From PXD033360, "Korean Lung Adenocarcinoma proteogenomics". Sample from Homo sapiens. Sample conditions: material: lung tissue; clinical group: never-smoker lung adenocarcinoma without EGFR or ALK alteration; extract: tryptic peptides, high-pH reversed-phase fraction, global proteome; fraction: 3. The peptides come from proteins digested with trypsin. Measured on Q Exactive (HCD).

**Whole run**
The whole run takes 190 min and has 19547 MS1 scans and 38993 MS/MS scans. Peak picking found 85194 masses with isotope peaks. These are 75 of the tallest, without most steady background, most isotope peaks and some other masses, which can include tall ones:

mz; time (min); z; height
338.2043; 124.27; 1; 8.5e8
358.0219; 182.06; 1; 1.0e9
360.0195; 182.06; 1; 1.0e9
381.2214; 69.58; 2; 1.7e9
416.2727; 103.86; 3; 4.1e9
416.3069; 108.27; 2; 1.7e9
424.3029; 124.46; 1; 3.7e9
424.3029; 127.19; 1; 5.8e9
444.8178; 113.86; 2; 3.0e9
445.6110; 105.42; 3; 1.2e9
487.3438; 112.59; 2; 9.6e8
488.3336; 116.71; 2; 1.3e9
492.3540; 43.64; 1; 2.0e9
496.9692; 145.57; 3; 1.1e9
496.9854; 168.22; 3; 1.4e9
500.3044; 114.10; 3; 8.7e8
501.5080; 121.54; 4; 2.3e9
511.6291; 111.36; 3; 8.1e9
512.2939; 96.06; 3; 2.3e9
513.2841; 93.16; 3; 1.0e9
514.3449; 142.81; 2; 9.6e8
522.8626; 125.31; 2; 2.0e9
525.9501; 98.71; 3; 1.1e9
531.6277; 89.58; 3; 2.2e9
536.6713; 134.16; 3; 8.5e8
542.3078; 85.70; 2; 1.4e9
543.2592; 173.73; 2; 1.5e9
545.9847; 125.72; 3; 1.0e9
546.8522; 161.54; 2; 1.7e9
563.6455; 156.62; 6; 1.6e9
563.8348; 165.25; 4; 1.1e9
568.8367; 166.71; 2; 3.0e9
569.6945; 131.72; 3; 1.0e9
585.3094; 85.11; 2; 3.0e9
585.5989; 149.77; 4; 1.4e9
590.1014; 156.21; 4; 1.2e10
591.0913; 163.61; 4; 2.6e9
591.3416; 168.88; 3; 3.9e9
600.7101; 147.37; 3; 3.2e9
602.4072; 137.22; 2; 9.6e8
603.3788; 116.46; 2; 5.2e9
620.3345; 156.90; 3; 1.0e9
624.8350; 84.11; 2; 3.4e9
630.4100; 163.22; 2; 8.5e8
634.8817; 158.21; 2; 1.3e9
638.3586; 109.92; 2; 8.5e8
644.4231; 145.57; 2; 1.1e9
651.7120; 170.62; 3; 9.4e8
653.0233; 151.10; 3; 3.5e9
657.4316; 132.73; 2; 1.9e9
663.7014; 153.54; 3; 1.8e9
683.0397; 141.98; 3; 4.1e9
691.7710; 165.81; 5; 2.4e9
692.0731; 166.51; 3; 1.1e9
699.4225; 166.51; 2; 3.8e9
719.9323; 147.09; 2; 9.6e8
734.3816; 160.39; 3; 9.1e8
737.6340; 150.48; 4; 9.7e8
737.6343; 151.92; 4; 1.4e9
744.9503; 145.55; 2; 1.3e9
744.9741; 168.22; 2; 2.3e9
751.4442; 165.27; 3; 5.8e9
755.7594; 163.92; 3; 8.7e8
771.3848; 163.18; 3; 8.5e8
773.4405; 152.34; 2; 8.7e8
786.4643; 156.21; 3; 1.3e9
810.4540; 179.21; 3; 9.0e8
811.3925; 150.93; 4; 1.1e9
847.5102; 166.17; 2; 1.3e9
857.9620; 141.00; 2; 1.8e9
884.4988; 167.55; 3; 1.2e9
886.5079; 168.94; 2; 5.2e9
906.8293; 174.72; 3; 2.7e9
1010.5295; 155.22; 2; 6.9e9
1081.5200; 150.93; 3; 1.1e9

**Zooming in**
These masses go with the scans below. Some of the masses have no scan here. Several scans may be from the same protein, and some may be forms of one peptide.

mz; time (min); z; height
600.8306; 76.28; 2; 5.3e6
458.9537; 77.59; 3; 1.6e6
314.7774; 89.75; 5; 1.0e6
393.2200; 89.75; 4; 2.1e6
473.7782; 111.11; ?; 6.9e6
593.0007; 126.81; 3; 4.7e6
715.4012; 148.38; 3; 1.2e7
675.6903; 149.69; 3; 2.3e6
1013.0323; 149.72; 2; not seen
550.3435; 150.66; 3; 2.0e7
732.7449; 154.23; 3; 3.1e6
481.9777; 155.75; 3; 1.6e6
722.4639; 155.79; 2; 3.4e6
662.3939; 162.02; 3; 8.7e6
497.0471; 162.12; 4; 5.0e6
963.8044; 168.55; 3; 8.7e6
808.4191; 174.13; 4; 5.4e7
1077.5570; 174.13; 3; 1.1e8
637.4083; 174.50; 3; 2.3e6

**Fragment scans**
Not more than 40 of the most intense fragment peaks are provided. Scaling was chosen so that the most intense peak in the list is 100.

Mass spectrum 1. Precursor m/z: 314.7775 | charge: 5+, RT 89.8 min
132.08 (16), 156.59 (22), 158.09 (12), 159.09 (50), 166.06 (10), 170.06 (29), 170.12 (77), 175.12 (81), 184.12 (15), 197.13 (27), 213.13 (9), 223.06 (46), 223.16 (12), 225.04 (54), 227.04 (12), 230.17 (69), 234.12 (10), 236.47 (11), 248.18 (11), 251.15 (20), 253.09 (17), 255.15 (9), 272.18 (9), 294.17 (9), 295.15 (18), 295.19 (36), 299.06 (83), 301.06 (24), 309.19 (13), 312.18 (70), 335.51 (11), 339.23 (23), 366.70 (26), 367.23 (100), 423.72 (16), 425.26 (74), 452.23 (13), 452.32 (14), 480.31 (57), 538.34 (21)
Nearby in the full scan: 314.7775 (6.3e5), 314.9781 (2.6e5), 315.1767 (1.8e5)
Labelled peaks:
| m/z | ion |
|---|---|
| 175.12 | y(1)+ |
| 312.18 | y(2)+ |
| 156.59 | y(2)++ |
| 425.26 | y(3)+ |
| 213.13 | y(3)++ |
| 538.34 | y(4)+ |
| 367.23 | b(1)+ |
| 184.12 | b(1)++ |
| 480.31 | b(2)+ |
| 309.19 | b(3)++ |
| 366.70 | b(4)++ |
| 423.72 | b(5)++ |
| 158.09 | y(1)-NH3+ |
| 294.17 | y(2)-H2O+ |
| 295.15 | y(2)-NH3+ |
| 339.23 | a(1)+ |
| 452.32 | a(2)+ |
| 223.16 | internal LH-CO |
| 251.15 | internal LH |
| 253.09 | internal HD |
| 159.09 | imm(W) |
| 230.17 | tag ion |
Candidates:
* [+229.1629]-HLHDNWILHR (confidence 99%)
From: Cyclin-dependent kinase 11A (CDK11A, Q9UQ88) (or a close relative)

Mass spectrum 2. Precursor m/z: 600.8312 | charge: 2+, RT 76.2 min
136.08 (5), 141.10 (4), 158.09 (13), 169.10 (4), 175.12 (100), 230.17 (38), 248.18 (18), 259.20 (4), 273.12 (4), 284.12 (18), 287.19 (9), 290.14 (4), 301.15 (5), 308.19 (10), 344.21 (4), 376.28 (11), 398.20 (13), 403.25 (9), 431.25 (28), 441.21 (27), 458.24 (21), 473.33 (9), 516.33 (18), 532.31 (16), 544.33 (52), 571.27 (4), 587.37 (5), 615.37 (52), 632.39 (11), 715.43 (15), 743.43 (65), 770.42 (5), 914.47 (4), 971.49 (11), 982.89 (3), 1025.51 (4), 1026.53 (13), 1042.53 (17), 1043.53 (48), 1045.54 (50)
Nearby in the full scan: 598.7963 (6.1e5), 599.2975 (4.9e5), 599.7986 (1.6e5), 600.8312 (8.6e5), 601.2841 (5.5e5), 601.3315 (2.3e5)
Labelled peaks:
| m/z | ion |
|---|---|
| 175.12 | y(1)+ |
| 290.14 | y(2)+ |
| 458.24 | y(4)+ |
| 770.42 | y(7)+ |
| 914.47 | y(9)+ |
| 287.19 | b(1)+ |
| 344.21 | b(2)+ |
| 431.25 | b(3)+ |
| 544.33 | b(4)+ |
| 615.37 | b(5)+ |
| 743.43 | b(6)+ |
| 1026.53 | b(9)+ |
| 158.09 | y(1)-NH3+ |
| 273.12 | y(2)-NH3+ |
| 441.21 | y(4)-NH3+ |
| 259.20 | a(1)+ |
| 403.25 | a(3)+ |
| 516.33 | a(4)+ |
| 587.37 | a(5)+ |
| 715.43 | a(6)+ |
| 141.10 | internal PA-CO |
| 169.10 | internal PA |
| 284.12 | internal PAD |
| 230.17 | tag ion |
Candidates:
* [+229.1629]-GGSLAQPADR (confidence 99%)
From: C-type lectin domain family 11 member A (CLEC11A, Q9Y240)

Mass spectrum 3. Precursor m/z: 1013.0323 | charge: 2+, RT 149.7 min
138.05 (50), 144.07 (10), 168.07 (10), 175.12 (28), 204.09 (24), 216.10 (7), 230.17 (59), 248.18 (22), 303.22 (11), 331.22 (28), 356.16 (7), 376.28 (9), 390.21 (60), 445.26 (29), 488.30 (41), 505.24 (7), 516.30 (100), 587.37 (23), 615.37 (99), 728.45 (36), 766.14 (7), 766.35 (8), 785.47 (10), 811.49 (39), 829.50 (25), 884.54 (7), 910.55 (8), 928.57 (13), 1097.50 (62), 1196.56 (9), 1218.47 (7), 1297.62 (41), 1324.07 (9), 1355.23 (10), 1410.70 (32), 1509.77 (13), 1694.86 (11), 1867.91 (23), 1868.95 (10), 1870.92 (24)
Labelled peaks:
| m/z | ion |
|---|---|
| 175.12 | y(1)+ |
| 390.21 | y(3)+ |
| 505.24 | y(4)+ |
| 766.35 | y(6)+ |
| 1097.50 | y(9)+ |
| 1196.56 | y(10)+ |
| 1297.62 | y(11)+ |
| 1410.70 | y(12)+ |
| 1509.77 | y(13)+ |
| 1694.86 | y(15)+ |
| 331.22 | b(1)+ |
| 445.26 | b(2)+ |
| 516.30 | b(3)+ |
| 615.37 | b(4)+ |
| 728.45 | b(5)+ |
| 829.50 | b(6)+ |
| 928.57 | b(7)+ |
| 811.49 | b(6)-H2O+ |
| 910.55 | b(7)-H2O+ |
| 303.22 | a(1)+ |
| 488.30 | a(3)+ |
| 587.37 | a(4)+ |
| 216.10 | internal SQ |
| 230.17 | tag ion |
Candidates:
* [+229.1629]-TNAVITVPAYFNDSQR (confidence 99%)
From: Heat shock 70 kDa protein 1A (HSPA1A, P0DMV8) (or a close relative)

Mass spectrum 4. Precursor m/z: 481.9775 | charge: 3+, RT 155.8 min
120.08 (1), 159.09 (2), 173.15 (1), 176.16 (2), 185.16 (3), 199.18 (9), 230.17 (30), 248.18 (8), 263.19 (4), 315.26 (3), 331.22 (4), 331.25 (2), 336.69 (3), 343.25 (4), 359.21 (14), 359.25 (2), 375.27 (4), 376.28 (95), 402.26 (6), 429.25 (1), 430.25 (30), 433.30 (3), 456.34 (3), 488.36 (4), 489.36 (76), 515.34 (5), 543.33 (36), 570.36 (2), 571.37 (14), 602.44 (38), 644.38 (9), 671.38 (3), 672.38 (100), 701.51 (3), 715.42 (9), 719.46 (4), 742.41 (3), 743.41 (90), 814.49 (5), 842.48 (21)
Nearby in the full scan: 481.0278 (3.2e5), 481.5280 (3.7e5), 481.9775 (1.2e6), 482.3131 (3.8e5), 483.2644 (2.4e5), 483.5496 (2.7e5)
Labelled peaks:
| m/z | ion |
|---|---|
| 376.28 | y(1)+ |
| 489.36 | y(2)+ |
| 602.44 | y(3)+ |
| 701.51 | y(4)+ |
| 359.21 | b(1)+ |
| 430.25 | b(2)+ |
| 543.33 | b(3)+ |
| 672.38 | b(4)+ |
| 743.41 | b(5)+ |
| 842.48 | b(6)+ |
| 359.25 | y(1)-NH3+ |
| 331.22 | a(1)+ |
| 402.26 | a(2)+ |
| 515.34 | a(3)+ |
| 644.38 | a(4)+ |
| 715.42 | a(5)+ |
| 814.49 | a(6)+ |
| 230.17 | tag ion |
Candidates:
* [+229.1629]-EALEAVLIK[+229.1629] (confidence 99%)
From: Phosphorylase b kinase regulatory subunit alpha, skeletal muscle isoform (PHKA1, P46020)

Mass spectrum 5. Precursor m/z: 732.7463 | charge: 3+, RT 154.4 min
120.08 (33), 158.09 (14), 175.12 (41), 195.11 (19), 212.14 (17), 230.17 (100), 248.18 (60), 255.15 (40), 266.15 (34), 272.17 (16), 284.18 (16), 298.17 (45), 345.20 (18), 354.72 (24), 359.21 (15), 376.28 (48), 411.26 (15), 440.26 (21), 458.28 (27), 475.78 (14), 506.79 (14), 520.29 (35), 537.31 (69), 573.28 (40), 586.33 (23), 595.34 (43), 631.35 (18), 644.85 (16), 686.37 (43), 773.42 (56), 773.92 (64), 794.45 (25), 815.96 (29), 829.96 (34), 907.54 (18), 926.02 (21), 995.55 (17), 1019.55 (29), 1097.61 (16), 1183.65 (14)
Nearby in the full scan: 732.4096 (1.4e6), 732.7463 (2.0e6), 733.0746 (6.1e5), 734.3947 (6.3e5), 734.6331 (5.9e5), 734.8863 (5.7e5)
Labelled peaks:
| m/z | ion |
|---|---|
| 175.12 | y(1)+ |
| 272.17 | y(2)+ |
| 440.26 | y(4)+ |
| 537.31 | y(5)+ |
| 794.45 | y(8)+ |
| 907.54 | y(9)+ |
| 1183.65 | y(11)+ |
| 926.02 | y(17)++ |
| 345.20 | b(1)+ |
| 573.28 | b(3)+ |
| 686.37 | b(4)+ |
| 506.79 | b(7)++ |
| 644.85 | b(9)++ |
| 773.42 | b(12)++ |
| 829.96 | b(13)++ |
| 158.09 | y(1)-NH3+ |
| 255.15 | y(2)-NH3+ |
| 520.29 | y(5)-NH3+ |
| 1019.55 | y(10)-NH3+ |
| 995.55 | b(7)-NH3+ |
| 195.11 | internal PP |
| 266.15 | internal PPA |
| 120.08 | imm(F) |
| 230.17 | tag ion |
| 773.92 | b(12)++ 13C |
Candidates:
* [+229.1629]-DNNLLGRFELSGIPPAPR as its M+1 isotope (confidence 99%)
From: Heat shock 70 kDa protein 1A (HSPA1A, P0DMV8) (or a close relative)

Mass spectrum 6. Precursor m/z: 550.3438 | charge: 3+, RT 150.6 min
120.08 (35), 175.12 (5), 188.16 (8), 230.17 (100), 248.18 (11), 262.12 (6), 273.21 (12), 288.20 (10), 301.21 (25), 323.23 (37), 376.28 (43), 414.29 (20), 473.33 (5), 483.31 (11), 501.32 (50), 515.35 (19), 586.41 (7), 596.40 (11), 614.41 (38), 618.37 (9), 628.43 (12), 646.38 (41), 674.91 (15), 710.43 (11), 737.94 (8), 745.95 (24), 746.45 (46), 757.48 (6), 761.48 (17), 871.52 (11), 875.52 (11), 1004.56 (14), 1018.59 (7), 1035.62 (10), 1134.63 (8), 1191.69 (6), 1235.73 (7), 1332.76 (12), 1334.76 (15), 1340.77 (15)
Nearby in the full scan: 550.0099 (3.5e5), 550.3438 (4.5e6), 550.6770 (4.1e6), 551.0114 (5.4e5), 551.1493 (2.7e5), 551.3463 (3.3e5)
Labelled peaks:
| m/z | ion |
|---|---|
| 376.28 | y(1)+ |
| 323.23 | y(3)++ |
| 1035.62 | y(6)+ |
| 1235.73 | y(8)+ |
| 618.37 | y(8)++ |
| 674.91 | y(9)++ |
| 301.21 | b(1)+ |
| 414.29 | b(2)+ |
| 501.32 | b(3)+ |
| 614.41 | b(4)+ |
| 761.48 | b(5)+ |
| 875.52 | b(6)+ |
| 1004.56 | b(7)+ |
| 515.35 | y(2)-NH3+ |
| 628.43 | y(3)-NH3+ |
| 757.48 | y(4)-NH3+ |
| 871.52 | y(5)-NH3+ |
| 1018.59 | y(6)-NH3+ |
| 483.31 | b(3)-H2O+ |
| 596.40 | b(4)-H2O+ |
| 273.21 | a(1)+ |
| 473.33 | a(3)+ |
| 586.41 | a(4)+ |
| 262.12 | internal FN |
| 120.08 | imm(F) |
| 230.17 | tag ion |
Candidates:
* [+229.1629]-ALSIFNELRK[+229.1629] (confidence 99%)
From: Cell division cycle protein 23 homolog (CDC23, Q9UJX2)

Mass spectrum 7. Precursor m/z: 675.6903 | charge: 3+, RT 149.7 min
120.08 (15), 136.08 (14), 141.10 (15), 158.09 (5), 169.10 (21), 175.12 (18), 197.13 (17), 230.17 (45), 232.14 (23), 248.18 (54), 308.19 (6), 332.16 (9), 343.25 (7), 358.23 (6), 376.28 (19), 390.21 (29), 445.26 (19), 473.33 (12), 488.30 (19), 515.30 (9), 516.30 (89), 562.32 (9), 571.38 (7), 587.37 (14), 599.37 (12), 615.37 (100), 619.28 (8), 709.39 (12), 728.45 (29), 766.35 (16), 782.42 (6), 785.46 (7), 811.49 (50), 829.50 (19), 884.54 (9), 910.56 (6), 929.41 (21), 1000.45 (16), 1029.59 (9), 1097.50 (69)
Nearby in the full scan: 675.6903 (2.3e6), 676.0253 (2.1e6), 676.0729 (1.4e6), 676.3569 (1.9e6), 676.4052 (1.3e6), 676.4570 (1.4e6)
Same neutral mass as scan 3, in a different charge state and at about the same time. The peaks in common include that scan's b(3)+, b(4)+, b(5)+, b(6)+, y(1)+, y(3)+, y(6)+ and y(9)+.
Labelled peaks:
| m/z | ion |
|---|---|
| 175.12 | y(1)+ |
| 390.21 | y(3)+ |
| 619.28 | y(5)+ |
| 766.35 | y(6)+ |
| 929.41 | y(7)+ |
| 1000.45 | y(8)+ |
| 1097.50 | y(9)+ |
| 445.26 | b(2)+ |
| 516.30 | b(3)+ |
| 615.37 | b(4)+ |
| 728.45 | b(5)+ |
| 829.50 | b(6)+ |
| 158.09 | y(1)-NH3+ |
| 811.49 | b(6)-H2O+ |
| 910.56 | b(7)-H2O+ |
| 488.30 | a(3)+ |
| 587.37 | a(4)+ |
| 141.10 | internal PA-CO |
| 169.10 | internal PA |
| 197.13 | internal VP |
| 332.16 | internal PAY |
| 120.08 | imm(F) |
| 136.08 | imm(Y) |
| 230.17 | tag ion |
Candidates:
* [+229.1629]-TNAVITVPAYFNDSQR (confidence 99%)
From: Heat shock 70 kDa protein 1A (HSPA1A, P0DMV8) (or a close relative)

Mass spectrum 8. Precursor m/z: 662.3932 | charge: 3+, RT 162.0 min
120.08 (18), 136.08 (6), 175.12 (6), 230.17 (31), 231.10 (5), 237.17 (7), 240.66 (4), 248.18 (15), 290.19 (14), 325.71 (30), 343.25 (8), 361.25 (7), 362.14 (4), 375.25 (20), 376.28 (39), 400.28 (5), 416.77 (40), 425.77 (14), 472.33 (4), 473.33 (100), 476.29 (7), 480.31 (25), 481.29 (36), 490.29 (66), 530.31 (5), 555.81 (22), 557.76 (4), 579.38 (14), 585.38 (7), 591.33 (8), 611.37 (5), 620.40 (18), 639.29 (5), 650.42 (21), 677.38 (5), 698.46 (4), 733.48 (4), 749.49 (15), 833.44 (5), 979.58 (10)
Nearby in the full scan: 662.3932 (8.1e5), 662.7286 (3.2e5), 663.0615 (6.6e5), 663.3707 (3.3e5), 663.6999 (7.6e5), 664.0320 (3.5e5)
Labelled peaks:
| m/z | ion |
|---|---|
| 376.28 | y(1)+ |
| 473.33 | y(2)+ |
| 237.17 | y(2)++ |
| 620.40 | y(3)+ |
| 733.48 | y(4)+ |
| 343.25 | b(1)+ |
| 480.31 | b(2)+ |
| 240.66 | b(2)++ |
| 579.38 | b(3)+ |
| 290.19 | b(3)++ |
| 650.42 | b(4)+ |
| 325.71 | b(4)++ |
| 749.49 | b(5)+ |
| 375.25 | b(5)++ |
| 425.77 | b(6)++ |
| 979.58 | b(7)+ |
| 490.29 | b(7)++ |
| 555.81 | b(8)++ |
| 591.33 | b(9)++ |
| 416.77 | b(6)-H2O++ |
| 481.29 | b(7)-H2O++ |
| 231.10 | internal TE |
| 362.14 | internal TEM |
| 120.08 | imm(F) |
| 230.17 | tag ion |
Candidates:
* [+229.1629]-IHVAVTEMAALFPK[+229.1629] (confidence 99%)
From: ARF GTPase-activating protein GIT2 (GIT2, Q14161)

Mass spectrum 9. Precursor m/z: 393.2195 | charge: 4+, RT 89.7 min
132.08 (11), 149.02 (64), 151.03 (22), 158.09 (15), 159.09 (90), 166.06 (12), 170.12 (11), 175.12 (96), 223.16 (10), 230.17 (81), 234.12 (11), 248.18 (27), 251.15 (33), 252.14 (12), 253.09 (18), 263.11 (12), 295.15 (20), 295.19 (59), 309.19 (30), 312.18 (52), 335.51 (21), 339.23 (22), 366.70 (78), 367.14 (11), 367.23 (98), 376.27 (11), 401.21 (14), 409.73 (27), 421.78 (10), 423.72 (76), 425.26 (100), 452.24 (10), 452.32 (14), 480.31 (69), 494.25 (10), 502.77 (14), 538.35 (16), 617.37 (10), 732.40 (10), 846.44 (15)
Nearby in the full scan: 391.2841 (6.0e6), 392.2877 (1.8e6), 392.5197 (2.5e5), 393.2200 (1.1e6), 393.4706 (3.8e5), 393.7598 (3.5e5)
Same neutral mass as scan 1, in a different charge state and at about the same time. The peaks in common include scan 1's b(2)+, b(3)++, b(4)++, b(5)++, y(1)+, y(2)+, y(3)+ and y(4)+.
Labelled peaks:
| m/z | ion |
|---|---|
| 175.12 | y(1)+ |
| 312.18 | y(2)+ |
| 425.26 | y(3)+ |
| 538.35 | y(4)+ |
| 367.23 | b(1)+ |
| 480.31 | b(2)+ |
| 617.37 | b(3)+ |
| 309.19 | b(3)++ |
| 732.40 | b(4)+ |
| 366.70 | b(4)++ |
| 846.44 | b(5)+ |
| 423.72 | b(5)++ |
| 158.09 | y(1)-NH3+ |
| 295.15 | y(2)-NH3+ |
| 339.23 | a(1)+ |
| 452.32 | a(2)+ |
| 223.16 | internal LH-CO |
| 251.15 | internal LH |
| 253.09 | internal HD |
| 367.14 | internal HDN |
| 159.09 | imm(W) |
| 230.17 | tag ion |
Candidates:
* [+229.1629]-HLHDNWILHR (confidence 99%)
From: Cyclin-dependent kinase 11A (CDK11A, Q9UQ88) (or a close relative)

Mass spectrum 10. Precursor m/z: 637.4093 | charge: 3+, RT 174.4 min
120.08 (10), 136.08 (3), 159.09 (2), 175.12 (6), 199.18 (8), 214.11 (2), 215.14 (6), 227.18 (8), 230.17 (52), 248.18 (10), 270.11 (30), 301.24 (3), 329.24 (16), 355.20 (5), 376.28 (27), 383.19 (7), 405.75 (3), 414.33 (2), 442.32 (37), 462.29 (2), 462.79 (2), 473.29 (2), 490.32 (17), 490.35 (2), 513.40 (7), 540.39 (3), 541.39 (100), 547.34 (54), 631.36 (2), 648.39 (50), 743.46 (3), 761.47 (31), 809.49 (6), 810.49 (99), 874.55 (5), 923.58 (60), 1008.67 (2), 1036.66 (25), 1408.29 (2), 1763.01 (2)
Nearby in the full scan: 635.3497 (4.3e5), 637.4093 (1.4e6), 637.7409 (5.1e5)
Labelled peaks:
| m/z | ion |
|---|---|
| 376.28 | y(1)+ |
| 490.32 | y(2)+ |
| 547.34 | y(3)+ |
| 648.39 | y(4)+ |
| 761.47 | y(5)+ |
| 874.55 | y(6)+ |
| 329.24 | b(1)+ |
| 442.32 | b(2)+ |
| 541.39 | b(3)+ |
| 810.49 | b(6)+ |
| 923.58 | b(7)+ |
| 1036.66 | b(8)+ |
| 473.29 | y(2)-NH3+ |
| 631.36 | y(4)-NH3+ |
| 743.46 | y(5)-H2O+ |
| 301.24 | a(1)+ |
| 414.33 | a(2)+ |
| 513.40 | a(3)+ |
| 1008.67 | a(8)+ |
| 199.18 | internal LL-CO |
| 215.14 | internal LT |
| 227.18 | internal LL |
| 270.11 | internal PGD |
| 383.19 | internal PGDL |
| 230.17 | tag ion |
Candidates:
* [+229.1629]-VLVPGDLLILTGNK[+229.1629] (confidence 99%)
From: Probable cation-transporting ATPase 13A4 (ATP13A4, Q4VNC1)

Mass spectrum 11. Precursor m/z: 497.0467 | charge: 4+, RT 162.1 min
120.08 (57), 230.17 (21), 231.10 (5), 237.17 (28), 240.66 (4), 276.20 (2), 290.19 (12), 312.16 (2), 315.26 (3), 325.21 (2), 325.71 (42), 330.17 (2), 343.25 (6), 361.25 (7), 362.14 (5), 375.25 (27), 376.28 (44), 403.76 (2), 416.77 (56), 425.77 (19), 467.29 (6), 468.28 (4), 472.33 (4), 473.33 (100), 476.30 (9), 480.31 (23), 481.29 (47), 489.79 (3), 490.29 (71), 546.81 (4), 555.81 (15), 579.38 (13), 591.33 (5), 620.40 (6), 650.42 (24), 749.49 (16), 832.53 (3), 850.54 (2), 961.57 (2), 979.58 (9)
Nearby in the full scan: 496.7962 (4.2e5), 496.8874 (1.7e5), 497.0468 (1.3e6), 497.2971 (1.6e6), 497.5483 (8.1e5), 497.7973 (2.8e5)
Same neutral mass as scan 8, in a different charge state and at about the same time. Recurring here: scan 8's b(7)+, b(7)++, b(8)++, b(9)++, y(1)+, y(2)+, y(2)++ and y(3)+.
Labelled peaks:
| m/z | ion |
|---|---|
| 376.28 | y(1)+ |
| 473.33 | y(2)+ |
| 237.17 | y(2)++ |
| 620.40 | y(3)+ |
| 343.25 | b(1)+ |
| 480.31 | b(2)+ |
| 240.66 | b(2)++ |
| 579.38 | b(3)+ |
| 290.19 | b(3)++ |
| 650.42 | b(4)+ |
| 325.71 | b(4)++ |
| 749.49 | b(5)+ |
| 375.25 | b(5)++ |
| 850.54 | b(6)+ |
| 425.77 | b(6)++ |
| 979.58 | b(7)+ |
| 490.29 | b(7)++ |
| 555.81 | b(8)++ |
| 591.33 | b(9)++ |
| 832.53 | b(6)-H2O+ |
| 416.77 | b(6)-H2O++ |
| 961.57 | b(7)-H2O+ |
| 481.29 | b(7)-H2O++ |
| 546.81 | b(8)-H2O++ |
| 315.26 | a(1)+ |
| 231.10 | internal TE |
| 312.16 | internal VTE-H2O |
| 330.17 | internal VTE |
| 362.14 | internal TEM |
| 120.08 | imm(F) |
| 230.17 | tag ion |
Candidates:
* [+229.1629]-IHVAVTEMAALFPK[+229.1629] (confidence 99%)
From: ARF GTPase-activating protein GIT2 (GIT2, Q14161)

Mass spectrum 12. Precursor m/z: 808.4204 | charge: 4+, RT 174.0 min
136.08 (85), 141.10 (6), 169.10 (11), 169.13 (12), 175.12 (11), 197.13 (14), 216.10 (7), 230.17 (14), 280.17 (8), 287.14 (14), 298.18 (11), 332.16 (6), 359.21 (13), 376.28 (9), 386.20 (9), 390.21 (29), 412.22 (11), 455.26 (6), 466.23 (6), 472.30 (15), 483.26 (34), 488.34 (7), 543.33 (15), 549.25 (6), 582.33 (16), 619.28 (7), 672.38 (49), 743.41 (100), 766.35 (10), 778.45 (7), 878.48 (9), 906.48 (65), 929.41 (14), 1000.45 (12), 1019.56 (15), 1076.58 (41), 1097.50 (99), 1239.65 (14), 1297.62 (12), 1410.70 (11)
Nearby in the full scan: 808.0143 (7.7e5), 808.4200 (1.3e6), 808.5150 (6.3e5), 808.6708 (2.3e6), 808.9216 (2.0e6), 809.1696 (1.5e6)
Compared with scan 3, the neutral mass is about 1205.60 Da heavier. The peaks in common include that scan's y(1)+, y(3)+, y(6)+, y(9)+, y(11)+ and y(12)+.
Labelled peaks:
| m/z | ion |
|---|---|
| 175.12 | y(1)+ |
| 390.21 | y(3)+ |
| 619.28 | y(5)+ |
| 766.35 | y(6)+ |
| 929.41 | y(7)+ |
| 1000.45 | y(8)+ |
| 1097.50 | y(9)+ |
| 549.25 | y(9)++ |
| 1297.62 | y(11)+ |
| 1410.70 | y(12)+ |
| 359.21 | b(1)+ |
| 472.30 | b(2)+ |
| 543.33 | b(3)+ |
| 672.38 | b(4)+ |
| 743.41 | b(5)+ |
| 906.48 | b(6)+ |
| 1019.56 | b(7)+ |
| 1076.58 | b(8)+ |
| 1239.65 | b(9)+ |
| 878.48 | a(6)+ |
| 141.10 | internal PA-CO |
| 169.10 | internal PA |
| 169.13 | internal PV-CO |
| 197.13 | internal PV |
| 216.10 | internal TN |
| 280.17 | internal PVT-H2O |
| 287.14 | internal TNA |
| 298.18 | internal PVT |
| 332.16 | internal PAY |
| 386.20 | internal VTNA |
| 412.22 | internal PVTN |
| 483.26 | internal PVTNA |
| 582.33 | internal PVTNAV |
| 136.08 | imm(Y) |
| 230.17 | tag ion |
Candidates:
* [+229.1629]-EIAEAYLGYPVTNAVITVPAYFNDSQR (confidence 99%)
From: Heat shock 70 kDa protein 1A (HSPA1A, P0DMV8)

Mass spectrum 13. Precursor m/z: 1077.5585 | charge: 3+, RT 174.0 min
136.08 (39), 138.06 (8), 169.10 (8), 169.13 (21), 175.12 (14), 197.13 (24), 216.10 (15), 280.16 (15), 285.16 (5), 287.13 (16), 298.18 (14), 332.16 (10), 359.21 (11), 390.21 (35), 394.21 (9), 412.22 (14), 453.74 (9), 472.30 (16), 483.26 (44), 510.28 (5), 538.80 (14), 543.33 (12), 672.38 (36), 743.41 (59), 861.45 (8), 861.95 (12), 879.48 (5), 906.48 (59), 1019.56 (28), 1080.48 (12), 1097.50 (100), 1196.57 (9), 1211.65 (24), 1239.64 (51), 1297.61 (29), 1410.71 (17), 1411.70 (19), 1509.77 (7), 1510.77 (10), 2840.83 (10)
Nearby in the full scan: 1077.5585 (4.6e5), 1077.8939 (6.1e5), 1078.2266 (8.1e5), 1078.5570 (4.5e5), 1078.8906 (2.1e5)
The same neutral mass as scan 12, at another charge and at about the same time. Shared peaks include that scan's b(6)+, b(7)+, b(9)+, y(1)+, y(3)+, y(9)+, y(11)+ and y(12)+.
Labelled peaks:
| m/z | ion |
|---|---|
| 175.12 | y(1)+ |
| 390.21 | y(3)+ |
| 1097.50 | y(9)+ |
| 1196.57 | y(10)+ |
| 1297.61 | y(11)+ |
| 1410.71 | y(12)+ |
| 1509.77 | y(13)+ |
| 359.21 | b(1)+ |
| 472.30 | b(2)+ |
| 543.33 | b(3)+ |
| 672.38 | b(4)+ |
| 743.41 | b(5)+ |
| 906.48 | b(6)+ |
| 1019.56 | b(7)+ |
| 1239.64 | b(9)+ |
| 1080.48 | y(9)-NH3+ |
| 1211.65 | a(9)+ |
| 169.10 | internal PA |
| 169.13 | internal PV-CO |
| 197.13 | internal PV |
| 216.10 | internal TN |
| 280.16 | internal PVT-H2O |
| 285.16 | internal NAV |
| 287.13 | internal TNA |
| 298.18 | internal PVT |
| 332.16 | internal PAY |
| 412.22 | internal PVTN |
| 483.26 | internal PVTNA |
| 136.08 | imm(Y) |
| 1411.70 | y(12)+ 13C |
| 1510.77 | y(13)+ 13C |
Candidates:
* [+229.1629]-EIAEAYLGYPVTNAVITVPAYFNDSQR (confidence 99%)
From: Heat shock 70 kDa protein 1A (HSPA1A, P0DMV8)

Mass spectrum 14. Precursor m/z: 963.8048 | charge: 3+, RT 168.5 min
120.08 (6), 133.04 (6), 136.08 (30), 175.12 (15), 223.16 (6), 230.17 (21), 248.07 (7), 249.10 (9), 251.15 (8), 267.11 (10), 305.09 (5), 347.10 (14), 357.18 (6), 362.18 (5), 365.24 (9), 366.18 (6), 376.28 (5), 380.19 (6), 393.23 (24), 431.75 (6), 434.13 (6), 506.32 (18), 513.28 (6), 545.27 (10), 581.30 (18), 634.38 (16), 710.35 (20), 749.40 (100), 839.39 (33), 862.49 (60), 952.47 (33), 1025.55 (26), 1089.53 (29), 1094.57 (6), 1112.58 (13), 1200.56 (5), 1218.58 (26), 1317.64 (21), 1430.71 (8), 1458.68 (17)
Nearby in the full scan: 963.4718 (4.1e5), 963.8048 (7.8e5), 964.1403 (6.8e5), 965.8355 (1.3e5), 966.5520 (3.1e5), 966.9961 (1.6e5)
Labelled peaks:
| m/z | ion |
|---|---|
| 175.12 | y(1)+ |
| 581.30 | y(5)+ |
| 710.35 | y(6)+ |
| 839.39 | y(7)+ |
| 952.47 | y(8)+ |
| 1089.53 | y(9)+ |
| 545.27 | y(9)++ |
| 1218.58 | y(10)+ |
| 1317.64 | y(11)+ |
| 393.23 | b(1)+ |
| 506.32 | b(2)+ |
| 634.38 | b(3)+ |
| 749.40 | b(4)+ |
| 862.49 | b(5)+ |
| 1025.55 | b(6)+ |
| 1112.58 | b(7)+ |
| 1458.68 | b(10)+ |
| 1200.56 | y(10)-H2O+ |
| 1094.57 | b(7)-H2O+ |
| 365.24 | a(1)+ |
| 223.16 | internal HL-CO |
| 248.07 | internal SC[+57.0215] |
| 249.10 | internal EH-H2O |
| 251.15 | internal HL |
| 267.11 | internal EH |
| 305.09 | internal SC[+57.0215]G |
| 347.10 | internal C[+57.0215]GE |
| 357.18 | internal IQD |
| 362.18 | internal EHL-H2O |
| 366.18 | internal VEH |
| 380.19 | internal EHL |
| 434.13 | internal SC[+57.0215]GE |
| 120.08 | imm(F) |
| 133.04 | imm(C(cam)) |
| 136.08 | imm(Y) |
| 230.17 | tag ion |
Candidates:
* [+229.1629]-YIQDIYSC[+57.0215]GEIVEHLEESTAFR as its M+1 isotope (confidence 99%)
From: Cell division cycle protein 23 homolog (CDC23, Q9UJX2)

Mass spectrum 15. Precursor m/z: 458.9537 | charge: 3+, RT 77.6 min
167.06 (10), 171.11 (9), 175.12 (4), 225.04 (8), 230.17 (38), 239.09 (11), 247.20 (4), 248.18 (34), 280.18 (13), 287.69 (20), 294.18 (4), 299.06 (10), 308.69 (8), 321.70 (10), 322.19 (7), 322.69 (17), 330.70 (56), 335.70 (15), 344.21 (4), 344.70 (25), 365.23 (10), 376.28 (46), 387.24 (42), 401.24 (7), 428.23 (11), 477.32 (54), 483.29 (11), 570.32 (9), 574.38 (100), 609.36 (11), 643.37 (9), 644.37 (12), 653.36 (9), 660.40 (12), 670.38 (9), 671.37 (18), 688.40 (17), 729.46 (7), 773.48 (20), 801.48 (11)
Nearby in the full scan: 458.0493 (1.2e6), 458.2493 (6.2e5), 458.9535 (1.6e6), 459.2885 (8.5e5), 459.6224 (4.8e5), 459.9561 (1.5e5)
Labelled peaks:
| m/z | ion |
|---|---|
| 376.28 | y(1)+ |
| 477.32 | y(2)+ |
| 574.38 | y(3)+ |
| 287.69 | y(3)++ |
| 294.18 | b(3)++ |
| 688.40 | b(4)+ |
| 344.70 | b(4)++ |
| 801.48 | b(5)+ |
| 401.24 | b(5)++ |
| 483.29 | b(2)-NH3+ |
| 570.32 | b(3)-NH3+ |
| 670.38 | b(4)-H2O+ |
| 671.37 | b(4)-NH3+ |
| 335.70 | b(4)-H2O++ |
| 660.40 | a(4)+ |
| 773.48 | a(5)+ |
| 230.17 | tag ion |
Candidates:
* [+229.1629]-RNSTIPTK[+229.1629] (confidence 99%)
From: Heat shock 70 kDa protein 1A (HSPA1A, P0DMV8) (or a close relative)

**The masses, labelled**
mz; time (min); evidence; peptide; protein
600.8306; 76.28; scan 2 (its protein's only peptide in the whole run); [+229.1629]-GGSLAQPADR; CLEC11A (rests on one peptide)
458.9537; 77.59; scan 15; [+229.1629]-RNSTIPTK[+229.1629]; HSPA1A (or a close relative)
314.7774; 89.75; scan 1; [+229.1629]-HLHDNWILHR; CDK11A (or a close relative)
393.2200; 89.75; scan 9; [+229.1629]-HLHDNWILHR; CDK11A (or a close relative)
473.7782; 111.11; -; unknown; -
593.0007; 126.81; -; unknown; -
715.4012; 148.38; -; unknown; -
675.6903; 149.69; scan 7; [+229.1629]-TNAVITVPAYFNDSQR; HSPA1A (or a close relative)
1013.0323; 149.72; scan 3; [+229.1629]-TNAVITVPAYFNDSQR; HSPA1A (or a close relative)
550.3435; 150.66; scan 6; [+229.1629]-ALSIFNELRK[+229.1629]; CDC23
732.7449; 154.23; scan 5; [+229.1629]-DNNLLGRFELSGIPPAPR as its M+1 isotope; HSPA1A (or a close relative)
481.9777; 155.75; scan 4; [+229.1629]-EALEAVLIK[+229.1629]; PHKA1
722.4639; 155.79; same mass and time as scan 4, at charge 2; [+229.1629]-EALEAVLIK[+229.1629]; PHKA1
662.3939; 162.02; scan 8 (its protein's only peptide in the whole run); [+229.1629]-IHVAVTEMAALFPK[+229.1629]; GIT2 (rests on one peptide)
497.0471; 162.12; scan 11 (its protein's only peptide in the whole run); [+229.1629]-IHVAVTEMAALFPK[+229.1629]; GIT2 (rests on one peptide)
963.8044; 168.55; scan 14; [+229.1629]-YIQDIYSC[+57.0215]GEIVEHLEESTAFR as its M+1 isotope; CDC23
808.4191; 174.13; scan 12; [+229.1629]-EIAEAYLGYPVTNAVITVPAYFNDSQR; HSPA1A
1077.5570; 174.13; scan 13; [+229.1629]-EIAEAYLGYPVTNAVITVPAYFNDSQR; HSPA1A
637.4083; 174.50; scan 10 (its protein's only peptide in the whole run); [+229.1629]-VLVPGDLLILTGNK[+229.1629]; ATP13A4 (rests on one peptide)

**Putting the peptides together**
- Scans 3, 5, 7, 12, 13 and 15: 4 peptides of Heat shock 70 kDa protein 1A (HSPA1A, P0DMV8). These scans cover residues 129-155, 416-423 and 452-469 of its 641 residues. 3 of the peptides could also come from a close relative.
- Scans 6 and 14: 2 peptides of Cell division cycle protein 23 homolog (CDC23, Q9UJX2). These scans cover residues 282-291 and 493-514 of its 597 residues.